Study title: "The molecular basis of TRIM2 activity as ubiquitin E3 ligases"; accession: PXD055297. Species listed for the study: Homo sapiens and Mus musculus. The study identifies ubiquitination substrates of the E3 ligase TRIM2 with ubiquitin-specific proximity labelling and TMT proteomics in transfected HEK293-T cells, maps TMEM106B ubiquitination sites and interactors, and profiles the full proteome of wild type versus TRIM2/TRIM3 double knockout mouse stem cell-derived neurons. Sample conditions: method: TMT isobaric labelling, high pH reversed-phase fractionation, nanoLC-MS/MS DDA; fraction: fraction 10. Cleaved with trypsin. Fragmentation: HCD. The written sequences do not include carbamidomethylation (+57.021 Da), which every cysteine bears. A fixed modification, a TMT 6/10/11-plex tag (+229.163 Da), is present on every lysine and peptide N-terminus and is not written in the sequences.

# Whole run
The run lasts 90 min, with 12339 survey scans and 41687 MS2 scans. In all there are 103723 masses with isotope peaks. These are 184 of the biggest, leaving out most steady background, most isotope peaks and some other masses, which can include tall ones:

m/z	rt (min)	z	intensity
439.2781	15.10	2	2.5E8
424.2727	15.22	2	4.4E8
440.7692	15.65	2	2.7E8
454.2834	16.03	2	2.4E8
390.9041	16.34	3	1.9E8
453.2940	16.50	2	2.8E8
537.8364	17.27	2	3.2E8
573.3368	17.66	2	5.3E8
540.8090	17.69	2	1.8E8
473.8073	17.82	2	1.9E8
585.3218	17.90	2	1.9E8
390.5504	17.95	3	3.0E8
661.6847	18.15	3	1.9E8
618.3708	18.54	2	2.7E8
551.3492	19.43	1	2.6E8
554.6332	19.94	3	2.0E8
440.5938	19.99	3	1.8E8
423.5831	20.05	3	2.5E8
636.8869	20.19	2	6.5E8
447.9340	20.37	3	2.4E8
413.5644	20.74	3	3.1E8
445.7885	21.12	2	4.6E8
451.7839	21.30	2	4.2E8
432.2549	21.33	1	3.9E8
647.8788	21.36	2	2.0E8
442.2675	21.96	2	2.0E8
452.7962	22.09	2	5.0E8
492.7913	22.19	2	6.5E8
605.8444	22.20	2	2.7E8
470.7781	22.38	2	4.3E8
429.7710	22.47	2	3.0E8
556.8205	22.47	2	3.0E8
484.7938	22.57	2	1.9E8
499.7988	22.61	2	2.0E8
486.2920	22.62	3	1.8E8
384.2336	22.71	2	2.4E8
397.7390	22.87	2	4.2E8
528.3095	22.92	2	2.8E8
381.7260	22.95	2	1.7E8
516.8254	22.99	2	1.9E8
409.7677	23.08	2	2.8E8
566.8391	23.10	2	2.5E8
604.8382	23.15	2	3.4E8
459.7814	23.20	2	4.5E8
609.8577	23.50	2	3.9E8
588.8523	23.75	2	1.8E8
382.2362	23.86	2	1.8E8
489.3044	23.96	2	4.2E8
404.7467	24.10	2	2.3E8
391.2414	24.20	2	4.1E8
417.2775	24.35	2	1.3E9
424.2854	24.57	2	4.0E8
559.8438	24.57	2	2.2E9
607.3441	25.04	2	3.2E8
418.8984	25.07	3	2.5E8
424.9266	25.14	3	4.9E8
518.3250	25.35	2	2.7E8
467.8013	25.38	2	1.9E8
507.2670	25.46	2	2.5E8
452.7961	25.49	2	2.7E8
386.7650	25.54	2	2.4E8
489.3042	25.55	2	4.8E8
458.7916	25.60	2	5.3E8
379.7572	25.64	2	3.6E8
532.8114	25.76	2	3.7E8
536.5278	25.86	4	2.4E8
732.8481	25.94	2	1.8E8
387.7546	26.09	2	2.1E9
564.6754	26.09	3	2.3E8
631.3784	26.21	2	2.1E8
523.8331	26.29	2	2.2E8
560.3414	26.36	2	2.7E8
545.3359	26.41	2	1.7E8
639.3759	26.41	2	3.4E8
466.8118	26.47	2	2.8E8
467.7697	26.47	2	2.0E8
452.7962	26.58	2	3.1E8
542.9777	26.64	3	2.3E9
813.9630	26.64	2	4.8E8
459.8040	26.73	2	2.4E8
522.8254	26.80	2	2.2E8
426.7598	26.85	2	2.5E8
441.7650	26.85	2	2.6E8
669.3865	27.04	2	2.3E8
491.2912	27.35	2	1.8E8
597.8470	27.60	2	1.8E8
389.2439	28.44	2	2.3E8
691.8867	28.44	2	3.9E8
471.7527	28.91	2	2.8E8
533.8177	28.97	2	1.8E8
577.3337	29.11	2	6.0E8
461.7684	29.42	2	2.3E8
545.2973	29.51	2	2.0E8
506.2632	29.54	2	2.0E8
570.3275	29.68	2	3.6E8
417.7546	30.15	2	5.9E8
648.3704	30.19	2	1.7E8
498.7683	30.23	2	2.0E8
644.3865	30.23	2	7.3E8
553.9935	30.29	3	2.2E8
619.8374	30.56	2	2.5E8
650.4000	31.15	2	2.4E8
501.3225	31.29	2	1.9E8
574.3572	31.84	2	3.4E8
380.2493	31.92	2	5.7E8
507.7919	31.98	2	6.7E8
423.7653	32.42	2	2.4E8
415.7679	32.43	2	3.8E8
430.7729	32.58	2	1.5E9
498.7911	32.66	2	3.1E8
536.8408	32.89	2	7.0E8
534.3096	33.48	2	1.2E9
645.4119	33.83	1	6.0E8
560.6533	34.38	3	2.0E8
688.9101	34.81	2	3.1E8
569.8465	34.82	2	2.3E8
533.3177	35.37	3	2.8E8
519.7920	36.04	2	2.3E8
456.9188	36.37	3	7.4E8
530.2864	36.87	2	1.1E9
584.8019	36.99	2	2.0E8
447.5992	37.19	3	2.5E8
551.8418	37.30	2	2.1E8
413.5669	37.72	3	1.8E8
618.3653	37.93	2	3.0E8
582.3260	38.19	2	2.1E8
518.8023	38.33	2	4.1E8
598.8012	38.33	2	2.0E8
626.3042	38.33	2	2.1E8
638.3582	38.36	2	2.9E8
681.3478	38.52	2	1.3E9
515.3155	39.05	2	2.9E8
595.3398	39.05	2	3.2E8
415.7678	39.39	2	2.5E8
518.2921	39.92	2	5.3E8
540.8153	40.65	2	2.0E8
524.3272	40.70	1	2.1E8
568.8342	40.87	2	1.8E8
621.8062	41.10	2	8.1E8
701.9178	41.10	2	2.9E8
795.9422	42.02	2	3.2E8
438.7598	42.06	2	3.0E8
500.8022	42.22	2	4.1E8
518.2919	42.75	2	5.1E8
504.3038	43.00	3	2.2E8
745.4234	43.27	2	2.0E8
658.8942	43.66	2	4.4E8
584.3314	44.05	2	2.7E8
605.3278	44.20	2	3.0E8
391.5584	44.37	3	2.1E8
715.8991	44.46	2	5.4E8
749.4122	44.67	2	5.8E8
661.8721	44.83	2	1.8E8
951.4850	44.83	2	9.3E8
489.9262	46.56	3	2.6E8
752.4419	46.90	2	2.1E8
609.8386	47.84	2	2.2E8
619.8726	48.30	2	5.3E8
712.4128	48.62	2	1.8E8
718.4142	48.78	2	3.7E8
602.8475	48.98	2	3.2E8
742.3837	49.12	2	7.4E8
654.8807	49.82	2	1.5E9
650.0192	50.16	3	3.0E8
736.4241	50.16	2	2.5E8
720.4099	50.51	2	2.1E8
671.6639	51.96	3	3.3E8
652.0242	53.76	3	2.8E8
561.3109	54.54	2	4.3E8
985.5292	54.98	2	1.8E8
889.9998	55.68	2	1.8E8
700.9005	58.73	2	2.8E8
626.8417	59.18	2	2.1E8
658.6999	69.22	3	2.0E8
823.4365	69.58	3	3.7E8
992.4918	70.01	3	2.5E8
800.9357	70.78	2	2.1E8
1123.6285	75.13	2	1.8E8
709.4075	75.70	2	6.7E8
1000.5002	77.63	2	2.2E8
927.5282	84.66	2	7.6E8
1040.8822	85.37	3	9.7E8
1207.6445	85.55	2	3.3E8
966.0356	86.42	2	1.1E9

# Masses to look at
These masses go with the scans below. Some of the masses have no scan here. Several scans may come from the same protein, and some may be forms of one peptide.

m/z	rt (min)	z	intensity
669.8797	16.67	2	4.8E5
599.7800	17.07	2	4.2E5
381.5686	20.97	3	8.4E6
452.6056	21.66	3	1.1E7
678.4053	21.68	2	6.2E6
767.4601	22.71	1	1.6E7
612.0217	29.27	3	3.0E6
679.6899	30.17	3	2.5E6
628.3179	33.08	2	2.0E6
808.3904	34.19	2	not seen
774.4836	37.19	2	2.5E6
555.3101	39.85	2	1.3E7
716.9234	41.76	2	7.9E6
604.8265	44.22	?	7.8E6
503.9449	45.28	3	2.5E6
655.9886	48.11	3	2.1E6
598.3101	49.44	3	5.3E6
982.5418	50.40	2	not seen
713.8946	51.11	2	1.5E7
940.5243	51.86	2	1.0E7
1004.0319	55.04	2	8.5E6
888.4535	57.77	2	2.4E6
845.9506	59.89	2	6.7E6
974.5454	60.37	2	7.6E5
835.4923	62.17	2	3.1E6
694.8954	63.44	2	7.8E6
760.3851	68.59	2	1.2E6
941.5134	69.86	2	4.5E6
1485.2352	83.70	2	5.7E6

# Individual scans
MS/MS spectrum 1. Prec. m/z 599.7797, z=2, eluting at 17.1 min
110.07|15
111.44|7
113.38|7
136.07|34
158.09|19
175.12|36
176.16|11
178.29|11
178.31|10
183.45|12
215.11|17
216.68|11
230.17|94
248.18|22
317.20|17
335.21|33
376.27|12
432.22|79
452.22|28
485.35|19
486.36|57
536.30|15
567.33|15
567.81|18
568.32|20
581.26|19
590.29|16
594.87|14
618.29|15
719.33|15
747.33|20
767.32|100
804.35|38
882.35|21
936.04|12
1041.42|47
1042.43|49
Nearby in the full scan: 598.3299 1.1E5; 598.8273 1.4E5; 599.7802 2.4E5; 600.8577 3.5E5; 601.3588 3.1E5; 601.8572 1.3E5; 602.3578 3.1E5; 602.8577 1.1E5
Annotated peaks: 175.12 [y1], 452.22 [y4], 581.26 [y5], 767.32 [y7], 882.35 [y8], 317.20 [b1], 432.22 [b2], 618.29 [b4], 747.33 [b5], 804.35 [b6], 158.09 [y1-NH3], 215.11 [y2-NH3], 590.29 [a4], 719.33 [a5], 136.07 [imm. Y], 230.17 [tag ion]
Top hit: SN[Deamidated]GEEGYGR
P(correct): 0.99
Lower-ranked matches: none in contention
Protein: Anaphase-promoting complex subunit 5 (Anapc5, Q8BTZ4)

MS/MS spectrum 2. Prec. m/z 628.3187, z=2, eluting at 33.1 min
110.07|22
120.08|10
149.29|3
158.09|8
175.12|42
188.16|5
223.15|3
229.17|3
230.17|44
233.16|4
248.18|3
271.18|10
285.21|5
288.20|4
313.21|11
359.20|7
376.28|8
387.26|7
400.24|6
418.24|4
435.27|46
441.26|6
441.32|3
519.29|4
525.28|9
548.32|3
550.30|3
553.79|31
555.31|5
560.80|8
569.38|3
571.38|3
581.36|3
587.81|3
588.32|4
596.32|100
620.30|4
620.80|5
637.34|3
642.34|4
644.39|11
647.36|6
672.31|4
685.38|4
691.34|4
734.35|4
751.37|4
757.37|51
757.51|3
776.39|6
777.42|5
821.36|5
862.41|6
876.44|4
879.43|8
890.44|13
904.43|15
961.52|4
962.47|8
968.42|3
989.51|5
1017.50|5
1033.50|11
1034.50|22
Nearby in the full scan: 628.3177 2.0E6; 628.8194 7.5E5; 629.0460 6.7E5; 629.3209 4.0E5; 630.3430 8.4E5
Annotated peaks: 175.12 [y1], 288.20 [y2], 435.27 [y3], 550.30 [y4], 637.34 [y5], 751.37 [y6], 879.43 [y7], 821.36 [b5], 968.42 [b6], 158.09 [y1-NH3], 271.18 [y2-NH3], 418.24 [y3-NH3], 620.30 [y5-NH3], 734.35 [y6-NH3], 862.41 [y7-NH3], 441.26 [b2-CH4SO], 555.31 [b3-CH4SO], 642.34 [b4-CH4SO], 757.37 [b5-CH4SO], 904.43 [b6-CH4SO], 596.32 [parent-CH4SO^2+], 120.08 [imm. F], 230.17 [tag ion]
Top hit: M[Oxidation]QNSDFLR
P(correct): 0.99
Lower-ranked matches: none in contention
Protein: PIH1 domain-containing protein 1 (Pih1d1, Q9CQJ2)

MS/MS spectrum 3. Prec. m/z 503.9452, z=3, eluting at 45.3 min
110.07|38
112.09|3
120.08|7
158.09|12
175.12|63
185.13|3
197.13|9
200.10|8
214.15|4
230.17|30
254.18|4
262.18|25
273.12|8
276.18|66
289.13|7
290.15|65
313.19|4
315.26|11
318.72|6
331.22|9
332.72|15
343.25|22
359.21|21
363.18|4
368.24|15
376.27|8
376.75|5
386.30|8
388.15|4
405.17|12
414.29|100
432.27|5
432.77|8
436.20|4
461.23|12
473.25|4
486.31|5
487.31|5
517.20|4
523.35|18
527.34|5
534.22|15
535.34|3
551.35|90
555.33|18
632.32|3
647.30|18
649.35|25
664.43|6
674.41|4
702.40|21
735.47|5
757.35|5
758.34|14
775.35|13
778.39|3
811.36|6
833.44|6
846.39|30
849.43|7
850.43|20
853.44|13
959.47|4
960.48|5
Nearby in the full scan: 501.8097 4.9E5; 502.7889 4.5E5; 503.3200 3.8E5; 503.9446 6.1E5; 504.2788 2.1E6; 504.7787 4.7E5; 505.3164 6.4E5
Annotated peaks: 175.12 [y1], 290.15 [y2], 405.17 [y3], 534.22 [y4], 647.30 [y5], 775.35 [y6], 846.39 [y7], 959.47 [y8], 343.25 [b1], 414.29 [b2], 551.35 [b3], 276.18 [b3^2+], 664.43 [b4], 332.72 [b4^2+], 735.47 [b5], 368.24 [b5^2+], 432.27 [b6^2+], 158.09 [y1-NH3], 273.12 [y2-NH3], 388.15 [y3-NH3], 757.35 [y6-H2O], 758.34 [y6-NH3], 315.26 [a1], 386.30 [a2], 523.35 [a3], 185.13 [int(LA)], 200.10 [int(AQ)], 313.19 [int(LAQ)], 110.07 [imm. H], 112.09 [imm. R-NH3], 230.17 [tag ion]
Top hit: IAHLAQIEDDR
P(correct): 0.99
Lower-ranked matches: none in contention
Protein: Structural maintenance of chromosomes flexible hinge domain-containing protein 1 (Smchd1, Q6P5D8)

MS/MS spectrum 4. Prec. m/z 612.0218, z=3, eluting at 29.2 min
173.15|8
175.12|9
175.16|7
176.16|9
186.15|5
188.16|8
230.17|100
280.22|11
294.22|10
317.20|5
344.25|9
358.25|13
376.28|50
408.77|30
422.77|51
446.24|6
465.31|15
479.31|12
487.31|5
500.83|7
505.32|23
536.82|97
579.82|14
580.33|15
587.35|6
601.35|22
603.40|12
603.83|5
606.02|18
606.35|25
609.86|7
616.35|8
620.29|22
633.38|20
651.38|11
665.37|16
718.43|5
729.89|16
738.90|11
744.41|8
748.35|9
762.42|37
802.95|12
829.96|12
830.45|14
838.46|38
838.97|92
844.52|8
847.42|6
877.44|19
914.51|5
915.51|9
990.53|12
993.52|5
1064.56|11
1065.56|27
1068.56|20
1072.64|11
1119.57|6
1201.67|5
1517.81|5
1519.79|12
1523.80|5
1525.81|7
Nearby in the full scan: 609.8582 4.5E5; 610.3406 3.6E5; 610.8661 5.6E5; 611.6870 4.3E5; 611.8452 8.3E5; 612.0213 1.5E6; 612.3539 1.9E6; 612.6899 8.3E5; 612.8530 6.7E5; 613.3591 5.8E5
Annotated peaks: 376.28 [y1], 505.32 [y2], 633.38 [y3], 762.42 [y4], 877.44 [y5], 990.53 [y6], 1119.57 [y7], 294.22 [b1^2+], 358.25 [b2^2+], 844.52 [b3], 422.77 [b3^2+], 479.31 [b4^2+], 1072.64 [b5], 536.82 [b5^2+], 1201.67 [b6], 601.35 [b6^2+], 665.37 [b7^2+], 729.89 [b8^2+], 487.31 [y2-H2O], 616.35 [y3-NH3], 744.41 [y4-H2O], 606.02 [parent-H2O^3+], 606.35 [parent-NH3^3+], 230.17 [tag ion]
Top hit: KQELDEQEK
P(correct): 0.99
Lower-ranked matches: none in contention
Protein: Structural maintenance of chromosomes flexible hinge domain-containing protein 1 (Smchd1, Q6P5D8)

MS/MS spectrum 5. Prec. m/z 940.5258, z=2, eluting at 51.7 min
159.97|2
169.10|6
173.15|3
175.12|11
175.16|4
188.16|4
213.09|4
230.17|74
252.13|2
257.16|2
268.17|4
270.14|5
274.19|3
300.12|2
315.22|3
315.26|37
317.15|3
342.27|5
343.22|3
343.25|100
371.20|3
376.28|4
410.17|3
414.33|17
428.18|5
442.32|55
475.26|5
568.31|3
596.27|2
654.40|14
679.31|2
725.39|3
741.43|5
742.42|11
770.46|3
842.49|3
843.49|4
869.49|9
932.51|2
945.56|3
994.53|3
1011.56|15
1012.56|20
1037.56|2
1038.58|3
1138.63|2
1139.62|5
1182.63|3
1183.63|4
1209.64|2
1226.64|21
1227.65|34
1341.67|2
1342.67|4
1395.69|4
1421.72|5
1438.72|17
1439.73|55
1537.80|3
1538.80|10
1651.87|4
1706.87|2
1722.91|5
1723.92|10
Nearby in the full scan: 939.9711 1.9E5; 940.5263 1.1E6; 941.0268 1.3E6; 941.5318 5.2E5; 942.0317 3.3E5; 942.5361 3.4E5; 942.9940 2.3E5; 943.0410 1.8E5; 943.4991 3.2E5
Annotated peaks: 175.12 [y1], 274.19 [y2], 475.26 [y4], 742.42 [y7], 1011.56 [y10], 1139.62 [y11], 1226.64 [y12], 1341.67 [y13], 1438.72 [y14], 1537.80 [y15], 343.25 [b1], 442.32 [b2], 654.40 [b4], 741.43 [b5], 869.49 [b6], 1138.63 [b9], 257.16 [y2-NH3], 371.20 [y3-NH3], 725.39 [y7-NH3], 994.53 [y10-NH3], 315.26 [a1], 414.33 [a2], 169.10 [int(PA)], 213.09 [int(PD)], 252.13 [int(PAT-H2O)], 268.17 [int(PAV)], 270.14 [int(PAT)], 300.12 [int(PDS)], 428.18 [int(PDSQ)], 568.31 [int(PAVSNV)], 596.27 [int(PDSQPA)], 230.17 [tag ion], 1342.67 [y13 isotope]
Top hit: LVPDSQPATPAVSNVR
P(correct): 0.99
Lower-ranked matches: none in contention
Protein: Structural maintenance of chromosomes flexible hinge domain-containing protein 1 (Smchd1, Q6P5D8)

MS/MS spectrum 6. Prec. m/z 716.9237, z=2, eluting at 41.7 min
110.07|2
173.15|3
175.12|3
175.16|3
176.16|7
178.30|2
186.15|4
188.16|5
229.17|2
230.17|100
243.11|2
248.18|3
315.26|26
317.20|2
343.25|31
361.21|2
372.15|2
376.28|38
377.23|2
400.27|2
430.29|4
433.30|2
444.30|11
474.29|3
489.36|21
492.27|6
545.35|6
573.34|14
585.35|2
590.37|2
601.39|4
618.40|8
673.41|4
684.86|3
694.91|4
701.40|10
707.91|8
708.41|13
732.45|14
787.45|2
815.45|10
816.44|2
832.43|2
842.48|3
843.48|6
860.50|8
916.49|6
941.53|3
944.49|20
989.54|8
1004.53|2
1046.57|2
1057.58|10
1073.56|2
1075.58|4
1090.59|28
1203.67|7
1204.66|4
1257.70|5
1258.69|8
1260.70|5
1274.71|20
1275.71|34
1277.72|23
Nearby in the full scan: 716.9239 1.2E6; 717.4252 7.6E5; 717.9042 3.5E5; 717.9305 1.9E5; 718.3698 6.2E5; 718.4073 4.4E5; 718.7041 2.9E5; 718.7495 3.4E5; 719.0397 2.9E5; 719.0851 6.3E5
Annotated peaks: 376.28 [y1], 489.36 [y2], 618.40 [y3], 732.45 [y4], 860.50 [y5], 989.54 [y6], 1090.59 [y7], 343.25 [b1], 444.30 [b2], 573.34 [b3], 701.40 [b4], 815.45 [b5], 944.49 [b6], 1057.58 [b7], 843.48 [y5-NH3], 1073.56 [y7-NH3], 315.26 [a1], 545.35 [a3], 673.41 [a4], 787.45 [a5], 916.49 [a6], 707.91 [parent-H2O^2+], 708.41 [parent-NH3^2+], 243.11 [int(QN)], 372.15 [int(EQN)], 230.17 [tag ion]
Top hit: ITEQNELK
P(correct): 0.99
Lower-ranked matches: none in contention
Protein: Structural maintenance of chromosomes flexible hinge domain-containing protein 1 (Smchd1, Q6P5D8)

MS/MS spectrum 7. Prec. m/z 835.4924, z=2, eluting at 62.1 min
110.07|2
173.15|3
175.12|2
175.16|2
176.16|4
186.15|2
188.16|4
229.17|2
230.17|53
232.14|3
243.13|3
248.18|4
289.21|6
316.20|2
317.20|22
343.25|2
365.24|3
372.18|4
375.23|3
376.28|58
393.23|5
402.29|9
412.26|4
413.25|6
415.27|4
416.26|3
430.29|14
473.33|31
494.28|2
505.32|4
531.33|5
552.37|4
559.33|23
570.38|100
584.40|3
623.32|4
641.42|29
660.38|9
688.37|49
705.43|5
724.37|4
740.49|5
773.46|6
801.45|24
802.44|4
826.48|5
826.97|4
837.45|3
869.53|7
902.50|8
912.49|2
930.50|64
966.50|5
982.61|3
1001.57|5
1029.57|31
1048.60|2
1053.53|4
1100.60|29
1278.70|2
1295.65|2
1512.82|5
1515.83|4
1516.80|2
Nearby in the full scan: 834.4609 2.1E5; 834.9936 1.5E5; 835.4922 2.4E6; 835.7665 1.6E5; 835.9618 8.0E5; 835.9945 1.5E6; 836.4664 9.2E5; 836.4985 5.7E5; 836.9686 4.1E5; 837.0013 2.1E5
Annotated peaks: 376.28 [y1], 473.33 [y2], 570.38 [y3], 641.42 [y4], 740.49 [y5], 869.53 [y6], 982.61 [y7], 317.20 [b1], 430.29 [b2], 559.33 [b3], 688.37 [b4], 801.45 [b5], 930.50 [b6], 1029.57 [b7], 1100.60 [b8], 552.37 [y3-H2O], 912.49 [b6-H2O], 289.21 [a1], 402.29 [a2], 531.33 [a3], 660.38 [a4], 773.46 [a5], 902.50 [a6], 1001.57 [a7], 826.48 [parent-H2O^2+], 826.97 [parent-NH3^2+], 243.13 [int(IE)], 372.18 [int(IEE)], 230.17 [tag ion]
Top hit: SIEEIEVAPPK
P(correct): 0.99
Lower-ranked matches: none in contention
Protein: Alcohol dehydrogenase class-3 (Adh5, P28474) (or a close relative)

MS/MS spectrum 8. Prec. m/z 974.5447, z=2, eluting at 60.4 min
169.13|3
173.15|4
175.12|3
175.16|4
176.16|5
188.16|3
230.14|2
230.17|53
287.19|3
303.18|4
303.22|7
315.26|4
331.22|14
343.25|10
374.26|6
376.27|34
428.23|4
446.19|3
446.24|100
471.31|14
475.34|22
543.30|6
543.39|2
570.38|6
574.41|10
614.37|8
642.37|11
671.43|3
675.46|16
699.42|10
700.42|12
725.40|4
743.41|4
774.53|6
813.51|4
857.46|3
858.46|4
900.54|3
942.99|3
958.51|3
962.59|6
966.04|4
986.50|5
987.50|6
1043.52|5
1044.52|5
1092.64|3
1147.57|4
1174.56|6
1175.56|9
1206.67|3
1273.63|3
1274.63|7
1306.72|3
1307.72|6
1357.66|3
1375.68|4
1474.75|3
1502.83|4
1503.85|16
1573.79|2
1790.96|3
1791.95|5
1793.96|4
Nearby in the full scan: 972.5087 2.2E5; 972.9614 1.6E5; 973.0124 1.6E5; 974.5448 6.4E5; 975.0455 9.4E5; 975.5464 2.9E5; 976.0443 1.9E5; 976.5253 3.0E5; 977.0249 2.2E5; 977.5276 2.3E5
Annotated peaks: 376.27 [y1], 475.34 [y2], 574.41 [y3], 675.46 [y4], 774.53 [y5], 962.59 [y7], 1306.72 [y10], 1502.83 [y12], 331.22 [b1], 446.24 [b2], 543.30 [b3], 642.37 [b4], 743.41 [b5], 857.46 [b6], 986.50 [b7], 1043.52 [b8], 1174.56 [b9], 1273.63 [b10], 428.23 [b2-H2O], 725.40 [b5-H2O], 303.22 [a1], 614.37 [a4], 230.17 [tag ion], 987.50 [b7 isotope], 1044.52 [b8 isotope], 1175.56 [b9 isotope]
Top hit: TDPVTNEGMVTVVK
P(correct): 0.99
Lower-ranked matches: none in contention
Protein: Cadherin-4 (Cdh4, P39038)

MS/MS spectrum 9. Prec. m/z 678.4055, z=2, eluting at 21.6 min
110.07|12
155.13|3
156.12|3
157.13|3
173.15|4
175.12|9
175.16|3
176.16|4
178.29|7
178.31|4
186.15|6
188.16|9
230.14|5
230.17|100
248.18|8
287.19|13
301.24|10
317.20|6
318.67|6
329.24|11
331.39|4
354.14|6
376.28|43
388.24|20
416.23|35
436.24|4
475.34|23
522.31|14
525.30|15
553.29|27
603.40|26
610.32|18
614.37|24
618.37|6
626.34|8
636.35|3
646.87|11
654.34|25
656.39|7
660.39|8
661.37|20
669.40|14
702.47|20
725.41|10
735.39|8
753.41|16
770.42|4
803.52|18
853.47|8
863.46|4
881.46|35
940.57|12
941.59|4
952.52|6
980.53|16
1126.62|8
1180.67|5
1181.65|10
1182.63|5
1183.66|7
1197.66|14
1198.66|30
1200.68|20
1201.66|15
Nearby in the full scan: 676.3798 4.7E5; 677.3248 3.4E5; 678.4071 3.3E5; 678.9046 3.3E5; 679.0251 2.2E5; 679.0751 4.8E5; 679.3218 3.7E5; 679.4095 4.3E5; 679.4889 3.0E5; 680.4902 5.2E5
Annotated peaks: 376.28 [y1], 475.34 [y2], 603.40 [y3], 702.47 [y4], 803.52 [y5], 940.57 [y6], 287.19 [b1], 416.23 [b2], 553.29 [b3], 654.34 [b4], 753.41 [b5], 881.46 [b6], 980.53 [b7], 318.67 [b4-H2O^2+], 735.39 [b5-H2O], 863.46 [b6-H2O], 388.24 [a2], 525.30 [a3], 626.34 [a4], 725.41 [a5], 853.47 [a6], 669.40 [parent-H2O^2+], 110.07 [imm. H], 230.17 [tag ion]
Top hit: GEHTVQVK
P(correct): 0.99
Lower-ranked matches: none in contention
Protein: Structural maintenance of chromosomes flexible hinge domain-containing protein 1 (Smchd1, Q6P5D8)

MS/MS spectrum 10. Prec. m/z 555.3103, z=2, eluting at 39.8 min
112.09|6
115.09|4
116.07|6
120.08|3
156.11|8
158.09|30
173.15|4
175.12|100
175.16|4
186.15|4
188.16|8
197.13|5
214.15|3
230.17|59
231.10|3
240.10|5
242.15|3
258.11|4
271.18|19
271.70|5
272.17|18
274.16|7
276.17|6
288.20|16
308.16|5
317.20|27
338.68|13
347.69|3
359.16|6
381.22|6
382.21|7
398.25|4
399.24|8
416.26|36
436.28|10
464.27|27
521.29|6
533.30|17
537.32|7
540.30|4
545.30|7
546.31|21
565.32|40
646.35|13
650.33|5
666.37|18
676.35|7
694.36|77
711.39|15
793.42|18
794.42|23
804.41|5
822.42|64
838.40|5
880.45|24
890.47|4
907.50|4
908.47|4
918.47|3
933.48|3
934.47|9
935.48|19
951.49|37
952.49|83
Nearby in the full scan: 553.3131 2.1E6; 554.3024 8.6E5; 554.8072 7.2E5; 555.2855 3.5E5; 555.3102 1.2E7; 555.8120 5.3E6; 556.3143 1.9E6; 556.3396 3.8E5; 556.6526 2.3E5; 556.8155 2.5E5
Annotated peaks: 175.12 [y1], 288.20 [y2], 416.26 [y3], 545.30 [y4], 646.35 [y5], 793.42 [y6], 317.20 [b1], 464.27 [b2], 565.32 [b3], 694.36 [b4], 822.42 [b5], 158.09 [y1-NH3], 271.18 [y2-NH3], 398.25 [y3-H2O], 399.24 [y3-NH3], 676.35 [b4-H2O], 804.41 [b5-H2O], 918.47 [b6-NH3], 436.28 [a2], 537.32 [a3], 666.37 [a4], 794.42 [a5], 546.31 [parent-H2O^2+], 214.15 [int(QL-CO)], 231.10 [int(TE)], 240.10 [int(EQ-H2O)], 242.15 [int(QL)], 258.11 [int(EQ)], 359.16 [int(TEQ)], 112.09 [imm. R-NH3], 120.08 [imm. F], 230.17 [tag ion]
Top hit: SFTEQLR
P(correct): 0.99
Lower-ranked matches: none in contention
Protein: Protein argonaute-2 (Ago2, Q8CJG0)

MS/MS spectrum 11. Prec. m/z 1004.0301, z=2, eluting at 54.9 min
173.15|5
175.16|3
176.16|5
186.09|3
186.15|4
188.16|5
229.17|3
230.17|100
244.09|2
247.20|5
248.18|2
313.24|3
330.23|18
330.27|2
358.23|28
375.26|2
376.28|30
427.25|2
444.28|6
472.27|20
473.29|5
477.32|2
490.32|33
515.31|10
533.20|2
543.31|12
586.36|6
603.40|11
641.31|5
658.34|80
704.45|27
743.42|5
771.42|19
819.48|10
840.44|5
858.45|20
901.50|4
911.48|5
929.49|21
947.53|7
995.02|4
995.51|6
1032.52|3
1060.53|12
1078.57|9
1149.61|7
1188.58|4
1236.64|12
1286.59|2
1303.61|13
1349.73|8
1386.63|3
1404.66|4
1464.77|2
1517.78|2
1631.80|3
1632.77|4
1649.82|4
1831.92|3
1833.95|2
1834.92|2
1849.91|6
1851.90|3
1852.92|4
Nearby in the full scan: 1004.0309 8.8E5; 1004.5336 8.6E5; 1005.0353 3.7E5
Annotated peaks: 376.28 [y1], 490.32 [y2], 603.40 [y3], 704.45 [y4], 819.48 [y5], 947.53 [y6], 1078.57 [y7], 1149.61 [y8], 1236.64 [y9], 1349.73 [y10], 358.23 [b1], 472.27 [b2], 543.31 [b3], 658.34 [b4], 771.42 [b5], 858.45 [b6], 929.49 [b7], 1060.53 [b8], 1188.58 [b9], 1303.61 [b10], 1404.66 [b11], 1631.80 [b13], 473.29 [y2-NH3], 1517.78 [y12-H2O], 641.31 [b4-NH3], 840.44 [b6-H2O], 911.48 [b7-H2O], 1286.59 [b10-NH3], 330.23 [a1], 444.28 [a2], 515.31 [a3], 901.50 [a7], 995.02 [parent-H2O^2+], 186.09 [int(NA)], 244.09 [int(QD)], 230.17 [tag ion]
Top hit: QNADISAMQDTINK
P(correct): 0.99
Lower-ranked matches: none in contention
Protein: Neurofilament light polypeptide (Nefl, P08551)

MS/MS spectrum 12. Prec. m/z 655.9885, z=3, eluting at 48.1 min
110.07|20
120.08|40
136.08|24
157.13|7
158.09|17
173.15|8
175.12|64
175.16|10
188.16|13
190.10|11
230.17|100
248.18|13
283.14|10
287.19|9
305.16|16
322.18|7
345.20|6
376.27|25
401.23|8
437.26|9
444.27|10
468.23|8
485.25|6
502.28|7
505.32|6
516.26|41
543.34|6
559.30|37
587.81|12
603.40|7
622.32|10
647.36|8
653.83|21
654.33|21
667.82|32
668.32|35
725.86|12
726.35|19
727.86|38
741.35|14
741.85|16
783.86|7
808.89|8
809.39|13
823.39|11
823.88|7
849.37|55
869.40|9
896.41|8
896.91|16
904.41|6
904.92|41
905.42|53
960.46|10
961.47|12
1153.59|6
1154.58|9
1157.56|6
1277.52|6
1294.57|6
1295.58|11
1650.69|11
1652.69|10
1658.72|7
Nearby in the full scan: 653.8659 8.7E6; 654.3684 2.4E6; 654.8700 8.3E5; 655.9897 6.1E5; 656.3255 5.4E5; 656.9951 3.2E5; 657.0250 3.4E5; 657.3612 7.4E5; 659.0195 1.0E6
Annotated peaks: 175.12 [y1], 322.18 [y2], 485.25 [y3], 849.37 [y6], 725.86 [y9^2+], 287.19 [b1], 401.23 [b2], 516.26 [b3], 437.26 [b4^2+], 559.30 [b6^2+], 587.81 [b7^2+], 667.82 [b8^2+], 741.35 [b9^2+], 158.09 [y1-NH3], 305.16 [y2-NH3], 468.23 [y3-NH3], 120.08 [imm. F], 136.08 [imm. Y], 230.17 [tag ion], 668.32 [b8^2+ isotope], 726.35 [y9^2+ isotope], 741.85 [b9^2+ isotope]
Top hit: GNDKEDGCFYFR
P(correct): 0.99
Lower-ranked matches: none in contention
Protein: Structural maintenance of chromosomes flexible hinge domain-containing protein 1 (Smchd1, Q6P5D8)

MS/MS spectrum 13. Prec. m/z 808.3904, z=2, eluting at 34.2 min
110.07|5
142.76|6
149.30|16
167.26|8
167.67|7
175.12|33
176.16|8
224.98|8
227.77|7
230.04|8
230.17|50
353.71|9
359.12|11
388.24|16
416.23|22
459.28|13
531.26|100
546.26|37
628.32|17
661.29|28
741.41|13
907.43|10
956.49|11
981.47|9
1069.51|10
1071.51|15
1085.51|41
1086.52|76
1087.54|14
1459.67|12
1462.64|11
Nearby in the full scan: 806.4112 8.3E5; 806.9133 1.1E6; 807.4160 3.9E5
Annotated peaks: 175.12 [y1], 546.26 [y4], 661.29 [y5], 1085.51 [y9], 416.23 [b2], 531.26 [b3], 628.32 [b4], 741.41 [b5], 388.24 [a2], 359.12 [int(DDQ)], 230.17 [tag ion]
Top hit: GEDPLVDDQNER
P(correct): 0.95
Lower-ranked matches: none in contention
Protein: SLIT-ROBO Rho GTPase-activating protein 3 (Srgap3, Q812A2)

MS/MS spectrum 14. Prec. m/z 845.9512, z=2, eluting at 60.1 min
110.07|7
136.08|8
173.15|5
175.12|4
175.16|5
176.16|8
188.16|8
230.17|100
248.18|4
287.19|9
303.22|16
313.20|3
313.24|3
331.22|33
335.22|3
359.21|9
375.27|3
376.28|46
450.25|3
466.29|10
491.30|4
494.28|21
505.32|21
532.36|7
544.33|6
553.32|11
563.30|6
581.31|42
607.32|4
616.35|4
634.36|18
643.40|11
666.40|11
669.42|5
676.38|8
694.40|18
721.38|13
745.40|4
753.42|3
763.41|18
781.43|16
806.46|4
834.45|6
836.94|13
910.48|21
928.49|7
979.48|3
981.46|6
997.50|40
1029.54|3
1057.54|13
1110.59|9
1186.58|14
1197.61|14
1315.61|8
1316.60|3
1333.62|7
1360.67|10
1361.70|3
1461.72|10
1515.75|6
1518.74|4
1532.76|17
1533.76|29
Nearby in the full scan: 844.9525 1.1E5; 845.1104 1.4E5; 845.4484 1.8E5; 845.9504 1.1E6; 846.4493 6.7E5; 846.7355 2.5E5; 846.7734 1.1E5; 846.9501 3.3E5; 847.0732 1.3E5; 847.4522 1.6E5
Annotated peaks: 376.28 [y1], 505.32 [y2], 634.36 [y3], 763.41 [y4], 910.48 [y5], 997.50 [y6], 1110.59 [y7], 1197.61 [y8], 1360.67 [y9], 331.22 [b1], 494.28 [b2], 581.31 [b3], 694.40 [b4], 781.43 [b5], 928.49 [b6], 1057.54 [b7], 1186.58 [b8], 1315.61 [b9], 616.35 [y3-H2O], 745.40 [y4-H2O], 563.30 [b3-H2O], 676.38 [b4-H2O], 303.22 [a1], 466.29 [a2], 553.32 [a3], 666.40 [a4], 1029.54 [a7], 836.94 [parent-H2O^2+], 136.08 [imm. Y], 230.17 [tag ion]
Top hit: TYSISFEEEK
P(correct): 0.99
Lower-ranked matches: none in contention
Protein: Transmembrane 9 superfamily member 2 (Tm9sf2, P58021)

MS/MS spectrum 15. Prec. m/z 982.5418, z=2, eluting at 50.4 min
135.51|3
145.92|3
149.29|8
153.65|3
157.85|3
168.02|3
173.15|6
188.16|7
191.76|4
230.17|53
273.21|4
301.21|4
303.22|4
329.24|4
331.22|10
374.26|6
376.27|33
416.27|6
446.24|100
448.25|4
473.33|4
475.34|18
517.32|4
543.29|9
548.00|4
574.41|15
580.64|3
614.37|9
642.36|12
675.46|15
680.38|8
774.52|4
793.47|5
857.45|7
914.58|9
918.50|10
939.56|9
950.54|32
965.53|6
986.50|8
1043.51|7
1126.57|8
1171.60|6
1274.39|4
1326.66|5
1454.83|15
Against scan 8, the neutral mass is about 15.99 Da heavier. Shared peaks include scan 8's b6, b7, b8, y1, y2, y3, y4 and y5.
Annotated peaks: 376.27 [y1], 475.34 [y2], 574.41 [y3], 675.46 [y4], 774.52 [y5], 331.22 [b1], 446.24 [b2], 543.29 [b3], 642.36 [b4], 857.45 [b6], 986.50 [b7], 1043.51 [b8], 914.58 [y7-CH4SO], 303.22 [a1], 614.37 [a4], 950.54 [parent-CH4SO^2+], 230.17 [tag ion]
Top hit: TDPVTNEGM[Oxidation]VTVVK
P(correct): 0.99
Lower-ranked matches: none in contention
Protein: Cadherin-4 (Cdh4, P39038)

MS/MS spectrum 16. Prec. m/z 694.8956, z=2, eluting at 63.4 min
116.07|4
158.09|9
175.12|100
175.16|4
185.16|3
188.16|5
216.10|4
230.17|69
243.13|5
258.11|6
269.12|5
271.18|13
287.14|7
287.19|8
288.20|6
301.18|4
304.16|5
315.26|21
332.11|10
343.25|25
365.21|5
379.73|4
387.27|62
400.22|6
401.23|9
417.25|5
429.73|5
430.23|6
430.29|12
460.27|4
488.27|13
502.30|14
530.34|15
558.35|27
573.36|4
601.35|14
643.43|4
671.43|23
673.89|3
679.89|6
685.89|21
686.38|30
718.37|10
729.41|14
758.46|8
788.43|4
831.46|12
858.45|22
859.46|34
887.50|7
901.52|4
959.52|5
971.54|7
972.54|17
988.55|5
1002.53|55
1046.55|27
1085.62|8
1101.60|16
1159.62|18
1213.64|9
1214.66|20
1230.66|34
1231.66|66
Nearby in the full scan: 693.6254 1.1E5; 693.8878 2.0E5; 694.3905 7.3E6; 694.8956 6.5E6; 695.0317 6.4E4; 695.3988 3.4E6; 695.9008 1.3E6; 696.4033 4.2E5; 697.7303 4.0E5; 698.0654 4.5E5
Annotated peaks: 175.12 [y1], 288.20 [y2], 387.27 [y3], 502.30 [y4], 718.37 [y6], 831.46 [y7], 959.52 [y8], 1046.55 [y9], 343.25 [b1], 430.29 [b2], 558.35 [b3], 671.43 [b4], 758.46 [b5], 887.50 [b6], 1002.53 [b7], 1101.60 [b8], 158.09 [y1-NH3], 271.18 [y2-NH3], 315.26 [a1], 643.43 [a4], 685.89 [parent-H2O^2+], 686.38 [parent-NH3^2+], 216.10 [int(SQ)], 332.11 [int(SED)], 230.17 [tag ion]
Top hit: LSQISEDVIR
P(correct): 0.90
Lower-ranked matches: none in contention
Protein: SLIT-ROBO Rho GTPase-activating protein 3 (Srgap3, Q812A2)
Apparently also in the isolation window: GNSLQEILER (2+), giving 304.16 [y2], 417.25 [y3], 488.27 [b3], 601.35 [b4], 729.41 [b5], 858.45 [b6], 971.54 [b7]

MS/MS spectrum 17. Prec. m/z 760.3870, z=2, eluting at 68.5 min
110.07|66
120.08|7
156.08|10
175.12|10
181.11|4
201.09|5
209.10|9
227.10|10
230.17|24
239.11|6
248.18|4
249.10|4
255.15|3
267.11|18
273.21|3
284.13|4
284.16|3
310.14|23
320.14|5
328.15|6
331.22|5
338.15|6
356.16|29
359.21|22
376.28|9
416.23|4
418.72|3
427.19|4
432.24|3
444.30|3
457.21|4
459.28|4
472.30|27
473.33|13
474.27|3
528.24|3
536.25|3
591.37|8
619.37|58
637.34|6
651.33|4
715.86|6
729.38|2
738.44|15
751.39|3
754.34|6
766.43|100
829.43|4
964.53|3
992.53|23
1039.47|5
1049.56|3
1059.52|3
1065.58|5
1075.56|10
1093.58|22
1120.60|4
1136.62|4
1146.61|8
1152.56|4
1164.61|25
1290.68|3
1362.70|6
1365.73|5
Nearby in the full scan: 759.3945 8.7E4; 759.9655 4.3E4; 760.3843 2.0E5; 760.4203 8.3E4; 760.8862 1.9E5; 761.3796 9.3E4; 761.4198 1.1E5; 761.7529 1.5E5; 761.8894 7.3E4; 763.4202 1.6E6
Annotated peaks: 356.16 [y3], 427.19 [y4], 528.24 [y5], 754.34 [y7], 359.21 [b1], 472.30 [b2], 619.37 [b3], 766.43 [b4], 992.53 [b6], 1093.58 [b7], 1164.61 [b8], 715.86 [b10^2+], 201.09 [y2-H2O], 338.15 [y3-H2O], 1075.56 [b7-H2O], 1146.61 [b8-H2O], 331.22 [a1], 444.30 [a2], 591.37 [a3], 738.44 [a4], 964.53 [a6], 1065.58 [a7], 1136.62 [a8], 181.11 [int(AH-CO)], 209.10 [int(AH)], 227.10 [int(PE)], 239.11 [int(HE-CO)], 249.10 [int(HE-H2O)], 267.11 [int(HE)], 310.14 [int(PET-H2O)], 328.15 [int(PET)], 110.07 [imm. H], 120.08 [imm. F], 230.17 [tag ion]
Top hit: ELFFPETAHEA
P(correct): 0.65
Lower-ranked matches: EIFFPETAHEA (prob. 0.30)
Protein: Phosphomannomutase 1 (Pmm1, O35621)

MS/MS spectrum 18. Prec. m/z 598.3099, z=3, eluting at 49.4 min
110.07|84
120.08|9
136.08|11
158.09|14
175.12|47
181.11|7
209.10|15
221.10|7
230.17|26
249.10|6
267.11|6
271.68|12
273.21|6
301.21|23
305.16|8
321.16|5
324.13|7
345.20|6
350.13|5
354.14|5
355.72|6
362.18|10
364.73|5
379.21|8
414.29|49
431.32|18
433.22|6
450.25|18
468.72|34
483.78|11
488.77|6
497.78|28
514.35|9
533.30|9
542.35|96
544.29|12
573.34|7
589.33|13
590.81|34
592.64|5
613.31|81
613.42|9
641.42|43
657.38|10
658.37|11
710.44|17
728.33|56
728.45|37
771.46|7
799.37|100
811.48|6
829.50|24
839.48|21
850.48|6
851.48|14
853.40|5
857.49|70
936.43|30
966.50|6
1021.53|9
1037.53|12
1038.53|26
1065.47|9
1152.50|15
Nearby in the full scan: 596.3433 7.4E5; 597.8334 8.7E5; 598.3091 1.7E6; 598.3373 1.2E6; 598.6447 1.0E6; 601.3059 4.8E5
Annotated peaks: 175.12 [y1], 379.21 [y3], 450.25 [y4], 613.31 [y5], 728.33 [y6], 799.37 [y7], 936.43 [y8], 468.72 [y8^2+], 1065.47 [y9], 1152.50 [y10], 301.21 [b1], 414.29 [b2], 542.35 [b3], 641.42 [b4], 728.45 [b5], 857.49 [b6], 497.78 [b7^2+], 533.30 [b8^2+], 590.81 [b9^2+], 158.09 [y1-NH3], 305.16 [y2-NH3], 362.18 [y3-NH3], 433.22 [y4-NH3], 710.44 [b5-H2O], 839.48 [b6-H2O], 488.77 [b7-H2O^2+], 273.21 [a1], 514.35 [a3], 613.42 [a4], 829.50 [a6], 592.64 [parent-NH3^3+], 181.11 [int(HA-CO)], 209.10 [int(HA)], 249.10 [int(EH-H2O)], 267.11 [int(EH)], 324.13 [int(HAD)], 350.13 [int(ADY)], 354.14 [int(SEH)], 110.07 [imm. H], 120.08 [imm. F], 136.08 [imm. Y], 230.17 [tag ion]
Top hit: ALQVSEHADYAGFR
P(correct): 0.99
Lower-ranked matches: none in contention
Protein: Structural maintenance of chromosomes flexible hinge domain-containing protein 1 (Smchd1, Q6P5D8)

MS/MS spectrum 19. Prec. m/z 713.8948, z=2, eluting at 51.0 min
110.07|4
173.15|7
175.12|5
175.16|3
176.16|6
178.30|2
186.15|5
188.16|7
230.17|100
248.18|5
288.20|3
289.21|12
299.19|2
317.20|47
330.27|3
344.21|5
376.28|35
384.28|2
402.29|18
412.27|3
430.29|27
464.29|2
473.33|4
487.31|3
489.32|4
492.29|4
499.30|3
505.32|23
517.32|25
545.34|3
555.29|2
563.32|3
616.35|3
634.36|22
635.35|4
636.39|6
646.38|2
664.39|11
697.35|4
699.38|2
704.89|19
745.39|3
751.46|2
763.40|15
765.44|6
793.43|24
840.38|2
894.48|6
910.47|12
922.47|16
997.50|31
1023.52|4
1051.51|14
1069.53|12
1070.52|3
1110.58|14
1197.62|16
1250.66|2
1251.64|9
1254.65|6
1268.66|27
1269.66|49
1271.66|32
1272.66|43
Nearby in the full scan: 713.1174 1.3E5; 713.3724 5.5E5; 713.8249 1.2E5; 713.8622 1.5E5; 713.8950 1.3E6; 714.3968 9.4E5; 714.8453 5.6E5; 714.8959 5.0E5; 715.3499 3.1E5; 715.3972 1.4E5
Against scan 14, this peptide measures about 264.11 Da lighter. Recurring here: that scan's y1, y2, y3, y4, y5, y6 and y7. Shifted by that mass: scan 14's b3 to 317.20 (b1 here), b4 to 430.29 (b2 here), b5 to 517.32 (b3 here), b6 to 664.39 (b4 here), b7 to 793.43 (b5 here).
Annotated peaks: 376.28 [y1], 505.32 [y2], 634.36 [y3], 763.40 [y4], 910.47 [y5], 997.50 [y6], 1110.58 [y7], 317.20 [b1], 430.29 [b2], 517.32 [b3], 664.39 [b4], 793.43 [b5], 922.47 [b6], 1051.51 [b7], 487.31 [y2-H2O], 616.35 [y3-H2O], 745.39 [y4-H2O], 412.27 [b2-H2O], 499.30 [b3-H2O], 646.38 [b4-H2O], 289.21 [a1], 402.29 [a2], 489.32 [a3], 636.39 [a4], 765.44 [a5], 894.48 [a6], 1023.52 [a7], 704.89 [parent-H2O^2+], 230.17 [tag ion]
Top hit: SISFEEEK
P(correct): 0.99
Lower-ranked matches: none in contention
Protein: Transmembrane 9 superfamily member 2 (Tm9sf2, P58021)

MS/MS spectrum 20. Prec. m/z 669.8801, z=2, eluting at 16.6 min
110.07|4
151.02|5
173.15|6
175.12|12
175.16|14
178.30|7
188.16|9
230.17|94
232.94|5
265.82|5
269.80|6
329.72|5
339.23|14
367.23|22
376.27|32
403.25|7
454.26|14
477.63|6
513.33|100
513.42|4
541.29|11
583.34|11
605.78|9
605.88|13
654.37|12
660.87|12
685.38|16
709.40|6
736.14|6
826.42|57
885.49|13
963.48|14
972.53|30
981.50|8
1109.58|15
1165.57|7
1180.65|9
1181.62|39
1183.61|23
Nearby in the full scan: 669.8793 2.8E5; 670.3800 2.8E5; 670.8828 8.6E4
Annotated peaks: 376.27 [y1], 513.33 [y2], 685.38 [y4], 885.49 [y6], 972.53 [y7], 367.23 [b1], 454.26 [b2], 541.29 [b3], 654.37 [b4], 826.42 [b6], 963.48 [b7], 339.23 [a1], 660.87 [parent-H2O^2+], 110.07 [imm. H], 230.17 [tag ion]
Top hit: HSSLGDHK
P(correct): 0.99
Lower-ranked matches: none in contention
Protein: SLIT-ROBO Rho GTPase-activating protein 3 (Srgap3, Q812A2)

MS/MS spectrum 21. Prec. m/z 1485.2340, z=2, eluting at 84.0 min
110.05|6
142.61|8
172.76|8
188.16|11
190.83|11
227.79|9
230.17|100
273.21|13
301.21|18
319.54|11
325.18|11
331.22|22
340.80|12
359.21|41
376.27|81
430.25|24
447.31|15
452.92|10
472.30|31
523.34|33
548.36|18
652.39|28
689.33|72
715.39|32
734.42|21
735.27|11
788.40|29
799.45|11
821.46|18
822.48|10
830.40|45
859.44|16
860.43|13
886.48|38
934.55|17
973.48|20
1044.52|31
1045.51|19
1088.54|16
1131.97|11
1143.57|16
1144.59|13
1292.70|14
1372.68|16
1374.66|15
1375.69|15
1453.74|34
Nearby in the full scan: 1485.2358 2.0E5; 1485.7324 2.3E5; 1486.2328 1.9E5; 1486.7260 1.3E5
Annotated peaks: 376.27 [y1], 523.34 [y2], 652.39 [y3], 799.45 [y4], 886.48 [y5], 1088.54 [y7], 1374.66 [y10], 359.21 [b1], 472.30 [b2], 715.39 [b4], 830.40 [b5], 331.22 [a1], 230.17 [tag ion]
Top hit: EIQDDM[Oxidation]QTLYINTASDSFEFK
P(correct): 0.98
Lower-ranked matches: none in contention
Protein: Structural maintenance of chromosomes flexible hinge domain-containing protein 1 (Smchd1, Q6P5D8)
Apparently also in the isolation window: AEGSDVANAVLDGADCIM[Oxidation]LSGETAK (2+), giving 430.25 [b2], 447.31 [y2], 548.36 [y3], 689.33 [b5], 734.42 [y5], 788.40 [b6], 859.44 [b7], 973.48 [b8], 1044.52 [b9]

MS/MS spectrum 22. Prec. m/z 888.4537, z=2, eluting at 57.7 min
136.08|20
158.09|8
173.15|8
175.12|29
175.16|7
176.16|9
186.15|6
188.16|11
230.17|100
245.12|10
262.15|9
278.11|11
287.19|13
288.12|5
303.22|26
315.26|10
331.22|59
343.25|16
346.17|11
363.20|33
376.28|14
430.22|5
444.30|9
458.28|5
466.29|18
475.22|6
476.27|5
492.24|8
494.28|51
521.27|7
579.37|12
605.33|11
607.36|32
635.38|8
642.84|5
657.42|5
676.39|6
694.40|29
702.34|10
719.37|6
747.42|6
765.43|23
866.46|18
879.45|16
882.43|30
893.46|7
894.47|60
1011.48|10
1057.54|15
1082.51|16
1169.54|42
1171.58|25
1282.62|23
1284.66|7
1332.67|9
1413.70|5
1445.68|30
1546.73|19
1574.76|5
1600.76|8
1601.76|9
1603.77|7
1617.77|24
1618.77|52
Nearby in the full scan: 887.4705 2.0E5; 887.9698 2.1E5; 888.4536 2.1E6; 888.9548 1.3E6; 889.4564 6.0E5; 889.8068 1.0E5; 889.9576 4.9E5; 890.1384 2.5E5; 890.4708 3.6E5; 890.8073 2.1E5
Annotated peaks: 175.12 [y1], 262.15 [y2], 363.20 [y3], 492.24 [y4], 605.33 [y5], 719.37 [y6], 882.43 [y7], 1011.48 [y8], 1082.51 [y9], 1169.54 [y10], 1282.62 [y11], 1445.68 [y12], 331.22 [b1], 494.28 [b2], 607.36 [b3], 694.40 [b4], 765.43 [b5], 894.47 [b6], 1057.54 [b7], 1171.58 [b8], 1284.66 [b9], 1413.70 [b10], 158.09 [y1-NH3], 245.12 [y2-NH3], 346.17 [y3-NH3], 475.22 [y4-NH3], 702.34 [y6-NH3], 476.27 [b2-H2O], 676.39 [b4-H2O], 747.42 [b5-H2O], 303.22 [a1], 466.29 [a2], 579.37 [a3], 879.45 [parent-H2O^2+], 278.11 [int(YN)], 288.12 [int(SAE)], 136.08 [imm. Y], 230.17 [tag ion]
Top hit: TYLSAEYNLETSR
P(correct): 0.99
Lower-ranked matches: none in contention
Protein: SLIT-ROBO Rho GTPase-activating protein 3 (Srgap3, Q812A2) (or a close relative)

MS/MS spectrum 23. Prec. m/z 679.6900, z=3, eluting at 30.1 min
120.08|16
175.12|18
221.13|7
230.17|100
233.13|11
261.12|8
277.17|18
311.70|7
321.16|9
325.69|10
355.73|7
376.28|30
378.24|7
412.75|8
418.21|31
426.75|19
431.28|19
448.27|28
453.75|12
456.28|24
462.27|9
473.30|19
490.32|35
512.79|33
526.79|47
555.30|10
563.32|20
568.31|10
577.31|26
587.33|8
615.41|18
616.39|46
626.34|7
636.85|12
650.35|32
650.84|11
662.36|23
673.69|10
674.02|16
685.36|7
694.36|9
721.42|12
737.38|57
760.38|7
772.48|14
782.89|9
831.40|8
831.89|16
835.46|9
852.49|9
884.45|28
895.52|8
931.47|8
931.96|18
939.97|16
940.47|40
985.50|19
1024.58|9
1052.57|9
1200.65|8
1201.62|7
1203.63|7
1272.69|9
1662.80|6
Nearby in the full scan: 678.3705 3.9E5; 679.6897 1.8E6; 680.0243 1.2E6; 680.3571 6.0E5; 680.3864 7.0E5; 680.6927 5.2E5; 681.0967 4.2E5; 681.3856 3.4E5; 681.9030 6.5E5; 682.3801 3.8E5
Annotated peaks: 376.28 [y1], 490.32 [y2], 650.35 [y3], 737.38 [y4], 884.45 [y5], 985.50 [y6], 782.89 [y12^2+], 473.30 [b2], 852.49 [b6], 426.75 [b6^2+], 462.27 [b7^2+], 1052.57 [b8], 526.79 [b8^2+], 577.31 [b9^2+], 650.84 [b10^2+], 694.36 [b11^2+], 831.40 [b13^2+], 456.28 [b2-NH3], 277.17 [b3-NH3^2+], 721.42 [b5-NH3], 835.46 [b6-NH3], 453.75 [b7-NH3^2+], 568.31 [b9-H2O^2+], 685.36 [b11-H2O^2+], 1024.58 [a8], 673.69 [parent-H2O^3+], 674.02 [parent-NH3^3+], 120.08 [imm. F], 230.17 [tag ion]
Top hit: SRPPANAETFSCNK
P(correct): 0.99
Lower-ranked matches: none in contention
Protein: Structural maintenance of chromosomes flexible hinge domain-containing protein 1 (Smchd1, Q6P5D8)

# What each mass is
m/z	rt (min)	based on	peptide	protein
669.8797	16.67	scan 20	HSSLGDHK	Srgap3
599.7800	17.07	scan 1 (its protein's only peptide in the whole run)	SN[Deamidated]GEEGYGR	Anapc5 (rests on one peptide)
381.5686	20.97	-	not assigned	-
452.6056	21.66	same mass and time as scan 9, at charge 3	GEHTVQVK	Smchd1
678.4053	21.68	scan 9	GEHTVQVK	Smchd1
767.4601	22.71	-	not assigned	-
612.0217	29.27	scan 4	KQELDEQEK	Smchd1
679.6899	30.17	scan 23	SRPPANAETFSCNK	Smchd1
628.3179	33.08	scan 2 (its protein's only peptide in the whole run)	M[Oxidation]QNSDFLR	Pih1d1 (rests on one peptide)
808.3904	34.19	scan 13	GEDPLVDDQNER	Srgap3
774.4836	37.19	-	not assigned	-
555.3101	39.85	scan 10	SFTEQLR	Ago2
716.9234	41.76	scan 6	ITEQNELK	Smchd1
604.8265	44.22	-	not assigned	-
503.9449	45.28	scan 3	IAHLAQIEDDR	Smchd1
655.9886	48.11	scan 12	GNDKEDGCFYFR	Smchd1
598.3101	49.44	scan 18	ALQVSEHADYAGFR	Smchd1
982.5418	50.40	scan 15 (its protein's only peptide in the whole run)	TDPVTNEGM[Oxidation]VTVVK	Cdh4 (rests on one peptide)
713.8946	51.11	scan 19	SISFEEEK	Tm9sf2
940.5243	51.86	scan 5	LVPDSQPATPAVSNVR	Smchd1
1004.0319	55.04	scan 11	QNADISAMQDTINK	Nefl
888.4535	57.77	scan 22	TYLSAEYNLETSR	Srgap3 (or a close relative)
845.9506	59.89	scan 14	TYSISFEEEK	Tm9sf2
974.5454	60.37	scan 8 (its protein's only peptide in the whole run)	TDPVTNEGMVTVVK	Cdh4 (rests on one peptide)
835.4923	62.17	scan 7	SIEEIEVAPPK	Adh5 (or a close relative)
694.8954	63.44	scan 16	LSQISEDVIR	Srgap3
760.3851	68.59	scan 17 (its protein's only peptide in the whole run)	ELFFPETAHEA (I or L uncertain)	Pmm1 (rests on one peptide)
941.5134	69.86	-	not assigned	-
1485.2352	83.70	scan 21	EIQDDM[Oxidation]QTLYINTASDSFEFK	Smchd1

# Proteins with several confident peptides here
- Scans 3, 4, 5, 6, 9, 12, 18, 21 and 23: 9 peptides of Structural maintenance of chromosomes flexible hinge domain-containing protein 1 (Smchd1, Q6P5D8). These scans cover residues 44-57, 394-414, 1338-1345, 1423-1436, 1439-1450, 1492-1507, 1697-1704, 1727-1737 and 1943-1951 of its 2007 residues.
- Scans 13, 16, 20 and 22: 4 peptides of SLIT-ROBO Rho GTPase-activating protein 3 (Srgap3, Q812A2). These scans cover residues 128-137, 283-295, 560-571 and 946-953 of its 1099 residues. 1 of the peptides could also come from a close relative.
- Scans 14 and 19: 2 peptides of Transmembrane 9 superfamily member 2 (Tm9sf2, P58021). These scans cover residues 269-278 of its 662 residues.